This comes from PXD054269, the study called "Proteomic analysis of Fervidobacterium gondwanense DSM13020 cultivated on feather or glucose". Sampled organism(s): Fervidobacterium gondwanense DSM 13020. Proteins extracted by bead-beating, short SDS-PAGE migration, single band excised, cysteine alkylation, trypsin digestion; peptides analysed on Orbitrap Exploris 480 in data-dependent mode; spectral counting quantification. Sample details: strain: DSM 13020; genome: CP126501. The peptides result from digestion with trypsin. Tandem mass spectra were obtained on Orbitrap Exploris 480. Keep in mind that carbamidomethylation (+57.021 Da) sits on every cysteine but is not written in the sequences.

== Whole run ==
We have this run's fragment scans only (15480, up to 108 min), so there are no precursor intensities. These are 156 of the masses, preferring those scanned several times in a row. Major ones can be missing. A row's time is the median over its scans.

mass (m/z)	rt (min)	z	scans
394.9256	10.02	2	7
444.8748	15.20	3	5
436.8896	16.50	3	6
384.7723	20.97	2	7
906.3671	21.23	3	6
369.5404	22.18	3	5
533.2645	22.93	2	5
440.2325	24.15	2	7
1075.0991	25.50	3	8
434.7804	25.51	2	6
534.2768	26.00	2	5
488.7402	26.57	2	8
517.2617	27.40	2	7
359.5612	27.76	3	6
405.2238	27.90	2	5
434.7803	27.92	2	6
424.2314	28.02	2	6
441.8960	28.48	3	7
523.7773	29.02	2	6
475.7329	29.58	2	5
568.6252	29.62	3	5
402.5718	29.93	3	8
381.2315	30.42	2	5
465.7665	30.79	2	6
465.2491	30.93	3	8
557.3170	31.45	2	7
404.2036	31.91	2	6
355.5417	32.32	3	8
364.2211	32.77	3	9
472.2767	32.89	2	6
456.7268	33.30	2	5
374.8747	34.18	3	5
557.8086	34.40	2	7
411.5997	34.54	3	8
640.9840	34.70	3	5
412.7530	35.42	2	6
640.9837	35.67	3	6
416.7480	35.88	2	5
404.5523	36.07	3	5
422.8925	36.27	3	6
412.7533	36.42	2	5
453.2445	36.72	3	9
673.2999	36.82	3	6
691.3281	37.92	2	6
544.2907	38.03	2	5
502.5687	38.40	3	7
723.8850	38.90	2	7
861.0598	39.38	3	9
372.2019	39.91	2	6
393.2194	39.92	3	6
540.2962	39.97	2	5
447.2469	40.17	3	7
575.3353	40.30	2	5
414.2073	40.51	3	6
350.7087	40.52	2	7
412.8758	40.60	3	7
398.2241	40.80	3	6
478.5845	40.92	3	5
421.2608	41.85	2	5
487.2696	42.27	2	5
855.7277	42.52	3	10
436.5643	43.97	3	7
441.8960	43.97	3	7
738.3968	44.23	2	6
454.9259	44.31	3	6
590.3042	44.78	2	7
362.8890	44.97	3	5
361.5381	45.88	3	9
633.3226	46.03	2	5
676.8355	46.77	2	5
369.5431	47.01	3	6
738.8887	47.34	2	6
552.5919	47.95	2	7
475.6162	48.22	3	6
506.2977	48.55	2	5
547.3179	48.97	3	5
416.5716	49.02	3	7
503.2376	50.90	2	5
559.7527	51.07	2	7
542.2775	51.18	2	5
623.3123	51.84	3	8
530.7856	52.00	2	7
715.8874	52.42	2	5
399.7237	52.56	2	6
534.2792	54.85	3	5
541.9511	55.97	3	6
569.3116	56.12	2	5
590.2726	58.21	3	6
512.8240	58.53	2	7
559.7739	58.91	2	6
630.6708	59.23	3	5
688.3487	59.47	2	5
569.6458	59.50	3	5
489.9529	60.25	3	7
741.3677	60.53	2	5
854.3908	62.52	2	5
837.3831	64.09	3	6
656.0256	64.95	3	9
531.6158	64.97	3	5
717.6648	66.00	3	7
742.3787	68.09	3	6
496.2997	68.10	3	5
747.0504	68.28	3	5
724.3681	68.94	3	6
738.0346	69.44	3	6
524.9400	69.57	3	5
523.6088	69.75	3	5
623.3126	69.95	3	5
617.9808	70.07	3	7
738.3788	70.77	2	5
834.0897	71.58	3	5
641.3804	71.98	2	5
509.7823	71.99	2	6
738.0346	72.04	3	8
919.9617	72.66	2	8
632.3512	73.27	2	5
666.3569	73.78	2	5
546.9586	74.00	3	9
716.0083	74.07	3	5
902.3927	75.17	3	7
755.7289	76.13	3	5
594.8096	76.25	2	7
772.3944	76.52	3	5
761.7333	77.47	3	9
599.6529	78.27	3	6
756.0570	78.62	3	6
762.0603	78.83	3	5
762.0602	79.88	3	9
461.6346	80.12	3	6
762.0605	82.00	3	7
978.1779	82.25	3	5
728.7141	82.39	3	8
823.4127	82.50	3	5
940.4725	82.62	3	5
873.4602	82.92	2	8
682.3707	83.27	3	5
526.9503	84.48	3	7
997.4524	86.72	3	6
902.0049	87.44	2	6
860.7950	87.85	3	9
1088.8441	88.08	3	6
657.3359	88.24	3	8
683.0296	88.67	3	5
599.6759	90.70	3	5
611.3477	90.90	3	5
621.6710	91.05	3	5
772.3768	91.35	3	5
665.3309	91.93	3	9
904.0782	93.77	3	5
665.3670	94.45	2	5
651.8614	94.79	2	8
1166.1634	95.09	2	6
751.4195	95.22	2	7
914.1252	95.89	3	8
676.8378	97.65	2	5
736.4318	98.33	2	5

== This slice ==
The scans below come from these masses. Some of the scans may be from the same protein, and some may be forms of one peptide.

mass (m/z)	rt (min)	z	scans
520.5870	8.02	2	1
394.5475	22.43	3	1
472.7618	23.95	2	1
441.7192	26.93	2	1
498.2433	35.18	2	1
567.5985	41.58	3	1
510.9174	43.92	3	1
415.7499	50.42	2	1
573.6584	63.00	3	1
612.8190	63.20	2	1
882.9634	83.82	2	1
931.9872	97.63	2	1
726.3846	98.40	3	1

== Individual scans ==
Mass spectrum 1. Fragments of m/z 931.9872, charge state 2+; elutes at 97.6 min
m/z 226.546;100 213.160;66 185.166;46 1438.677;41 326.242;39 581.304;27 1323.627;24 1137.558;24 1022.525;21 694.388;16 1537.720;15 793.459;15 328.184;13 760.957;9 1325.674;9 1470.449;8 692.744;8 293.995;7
Match: IVLVDWDNDVIGTTFR - 0.99
Ion assignments:
* 185.17 = a2
* 213.16 = b2
* 326.24 = b3
* 328.18 = int LVD
* 581.30 = y5
* 694.39 = y6
* 793.46 = y7
* 1022.53 = y9
* 1137.56 = y10
* 1323.63 = y11
* 1438.68 = y12
* 1537.72 = y13

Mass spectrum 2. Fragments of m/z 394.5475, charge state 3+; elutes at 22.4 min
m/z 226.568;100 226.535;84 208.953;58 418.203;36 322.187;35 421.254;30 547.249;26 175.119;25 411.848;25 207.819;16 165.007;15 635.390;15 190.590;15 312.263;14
Match: ALHVITENER - 0.99
Ion assignments:
* 175.12 = y1
* 322.19 = b3
* 418.20 = y3
* 421.25 = b4
* 547.25 = y4
* 635.39 = b6

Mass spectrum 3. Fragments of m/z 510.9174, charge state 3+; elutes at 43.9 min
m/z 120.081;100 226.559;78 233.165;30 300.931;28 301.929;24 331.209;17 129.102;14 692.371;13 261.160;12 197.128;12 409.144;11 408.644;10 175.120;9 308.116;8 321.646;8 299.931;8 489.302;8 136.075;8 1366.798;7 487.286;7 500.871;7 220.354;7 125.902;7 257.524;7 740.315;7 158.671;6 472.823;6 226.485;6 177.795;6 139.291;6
Match: IAHECEVDFVGVR - 0.85
Ion assignments:
* 120.08 = imm F
* 175.12 = y1
* 331.21 = y3
* 692.37 = y6
* 740.32 = b6

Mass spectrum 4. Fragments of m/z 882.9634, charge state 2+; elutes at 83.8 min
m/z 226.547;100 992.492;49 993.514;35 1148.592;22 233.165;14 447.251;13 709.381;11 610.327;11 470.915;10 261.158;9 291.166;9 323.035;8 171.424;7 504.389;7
Match: LFENLGVPADVYGVGSK - 0.90
Ion assignments:
* 233.17 = a2
* 261.16 = b2
* 291.17 = y3
* 447.25 = y5
* 610.33 = y6
* 709.38 = y7
* 992.49 = y10
* 1148.59 = y12

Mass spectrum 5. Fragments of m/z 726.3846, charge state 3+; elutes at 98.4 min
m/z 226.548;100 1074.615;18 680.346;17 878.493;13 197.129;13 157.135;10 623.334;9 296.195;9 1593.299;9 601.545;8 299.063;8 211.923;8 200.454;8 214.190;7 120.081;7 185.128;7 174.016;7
Match: IADYLAENNVPVVVGPFGFR - 0.90
Ion assignments:
* 120.08 = imm F
* 157.14 = a2
* 185.13 = b2
* 623.33 = y5
* 878.49 = y8
* 1074.62 = y10

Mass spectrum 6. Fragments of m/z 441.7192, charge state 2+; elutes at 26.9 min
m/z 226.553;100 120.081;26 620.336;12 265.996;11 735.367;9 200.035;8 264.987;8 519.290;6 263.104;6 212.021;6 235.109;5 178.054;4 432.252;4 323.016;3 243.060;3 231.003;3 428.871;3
Match: FDTSGSLR - 0.99
Ion assignments:
* 120.08 = imm F
* 235.11 = a2
* 263.10 = b2
* 432.25 = y4
* 519.29 = y5
* 620.34 = y6
* 735.37 = y7

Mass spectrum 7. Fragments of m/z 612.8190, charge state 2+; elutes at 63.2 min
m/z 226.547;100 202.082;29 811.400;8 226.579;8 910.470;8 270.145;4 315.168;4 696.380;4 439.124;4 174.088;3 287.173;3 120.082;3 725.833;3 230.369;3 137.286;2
Match: SNIVDYCILK - 0.90
Ion assignments:
* 174.09 = a2
* 202.08 = b2
* 287.17 = a3
* 315.17 = b3
* 696.38 = y5
* 811.40 = y6
* 910.47 = y7

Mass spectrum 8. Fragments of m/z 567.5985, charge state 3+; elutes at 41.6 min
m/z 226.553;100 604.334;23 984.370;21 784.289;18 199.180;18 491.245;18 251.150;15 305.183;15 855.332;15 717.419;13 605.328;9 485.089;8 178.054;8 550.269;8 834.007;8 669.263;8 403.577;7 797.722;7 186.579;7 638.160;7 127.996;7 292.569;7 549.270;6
Match: HLECEDAEIIDATGK - 0.99
Ion assignments:
* 251.15 = b2
* 305.18 = y3
* 491.25 = y5
* 604.33 = y6
* 669.26 = b5
* 717.42 = y7
* 784.29 = b6
* 855.33 = b7
* 984.37 = b8

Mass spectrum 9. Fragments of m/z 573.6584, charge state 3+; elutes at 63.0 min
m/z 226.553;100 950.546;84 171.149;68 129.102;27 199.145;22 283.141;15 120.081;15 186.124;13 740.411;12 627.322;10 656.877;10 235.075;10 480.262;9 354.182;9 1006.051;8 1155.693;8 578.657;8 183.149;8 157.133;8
Match: VVEAANGKPILFFSAR - 0.90
Ion assignments:
* 120.08 = imm F
* 171.15 = a2
* 186.12 = int GK
* 199.15 = b2
* 480.26 = y4
* 627.32 = y5
* 740.41 = y6
* 950.55 = y8

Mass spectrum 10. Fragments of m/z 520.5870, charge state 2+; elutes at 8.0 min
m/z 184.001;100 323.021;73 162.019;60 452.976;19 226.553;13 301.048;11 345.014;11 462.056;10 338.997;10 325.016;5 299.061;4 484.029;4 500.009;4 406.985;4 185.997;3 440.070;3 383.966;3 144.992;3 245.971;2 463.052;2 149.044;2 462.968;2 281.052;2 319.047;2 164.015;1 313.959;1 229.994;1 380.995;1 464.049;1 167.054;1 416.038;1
Match: no reliable match

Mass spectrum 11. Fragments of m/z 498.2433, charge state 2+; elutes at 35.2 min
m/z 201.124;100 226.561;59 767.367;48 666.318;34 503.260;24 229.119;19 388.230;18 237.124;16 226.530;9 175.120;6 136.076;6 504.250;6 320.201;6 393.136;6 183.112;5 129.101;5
Match: DLTYDNVR - 0.95
Ion assignments:
* 136.08 = imm Y
* 175.12 = y1
* 201.12 = a2
* 229.12 = b2
* 388.23 = y3
* 503.26 = y4
* 666.32 = y5
* 767.37 = y6

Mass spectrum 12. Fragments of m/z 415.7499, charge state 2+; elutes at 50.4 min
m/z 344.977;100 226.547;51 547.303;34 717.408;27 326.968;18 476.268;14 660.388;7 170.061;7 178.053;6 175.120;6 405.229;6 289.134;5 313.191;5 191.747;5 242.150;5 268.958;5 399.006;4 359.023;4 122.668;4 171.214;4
Match: LGIAAVMR - 0.99
Ion assignments:
* 175.12 = y1
* 242.15 = int GIA
* 289.13 = y2-NH3
* 313.19 = int GIAA
* 405.23 = y3
* 476.27 = y4
* 547.30 = y5
* 660.39 = y6
* 717.41 = y7

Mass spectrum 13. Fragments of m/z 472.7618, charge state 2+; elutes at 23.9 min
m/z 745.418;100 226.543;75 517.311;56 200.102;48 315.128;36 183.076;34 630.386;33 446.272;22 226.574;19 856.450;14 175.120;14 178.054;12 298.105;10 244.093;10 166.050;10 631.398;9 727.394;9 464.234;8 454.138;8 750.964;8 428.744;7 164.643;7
Match: AQDIATAVR - 0.99
Ion assignments:
* 175.12 = y1
* 183.08 = b2-NH3
* 200.10 = b2
* 244.09 = int QD
* 298.11 = b3-NH3
* 315.13 = b3
* 446.27 = y4
* 517.31 = y5
* 630.39 = y6
* 745.42 = y7
* 856.45 = y8-NH3

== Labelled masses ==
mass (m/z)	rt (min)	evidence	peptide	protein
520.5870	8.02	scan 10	not assigned	-
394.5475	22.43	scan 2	ALHVITENER	Galactokinase (A0A1M7SZW2)
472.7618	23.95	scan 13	AQDIATAVR	Imidazolonepropionase (A0A1M7SBW6)
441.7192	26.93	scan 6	FDTSGSLR	nicotinate phosphoribosyltransferase (A0A1M7SI54)
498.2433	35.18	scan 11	DLTYDNVR	Imidazolonepropionase (A0A1M7SBW6)
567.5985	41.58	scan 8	HLECEDAEIIDATGK	Imidazolonepropionase (A0A1M7SBW6)
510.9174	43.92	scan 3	IAHECEVDFVGVR	Galactokinase (A0A1M7SZW2)
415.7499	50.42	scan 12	LGIAAVMR	Imidazolonepropionase (A0A1M7SBW6)
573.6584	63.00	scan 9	VVEAANGKPILFFSAR	nicotinate phosphoribosyltransferase (A0A1M7SI54)
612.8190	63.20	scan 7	SNIVDYCILK	Imidazolonepropionase (A0A1M7SBW6)
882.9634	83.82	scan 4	LFENLGVPADVYGVGSK	nicotinate phosphoribosyltransferase (A0A1M7SI54)
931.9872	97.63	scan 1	IVLVDWDNDVIGTTFR	nicotinate phosphoribosyltransferase (A0A1M7SI54)
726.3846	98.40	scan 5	IADYLAENNVPVVVGPFGFR	Imidazolonepropionase (A0A1M7SBW6)

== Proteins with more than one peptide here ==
- Scans 1, 4, 6 and 9: 4 peptides of nicotinate phosphoribosyltransferase (SAMN02745226_00890, A0A1M7SI54). These scans cover residues 179-194, 263-278, 315-322 and 371-387 of its 430 residues.
- Scans 2 and 3: 2 peptides of Galactokinase (SAMN02745226_01405, A0A1M7SZW2). These scans cover residues 133-145 and 239-248 of its 357 residues.
- Scans 5, 7, 8, 11, 12 and 13: 6 peptides of Imidazolonepropionase (SAMN02745226_00719, A0A1M7SBW6). These scans cover residues 35-49, 131-140, 168-175, 225-233, 253-272 and 279-286 of its 386 residues.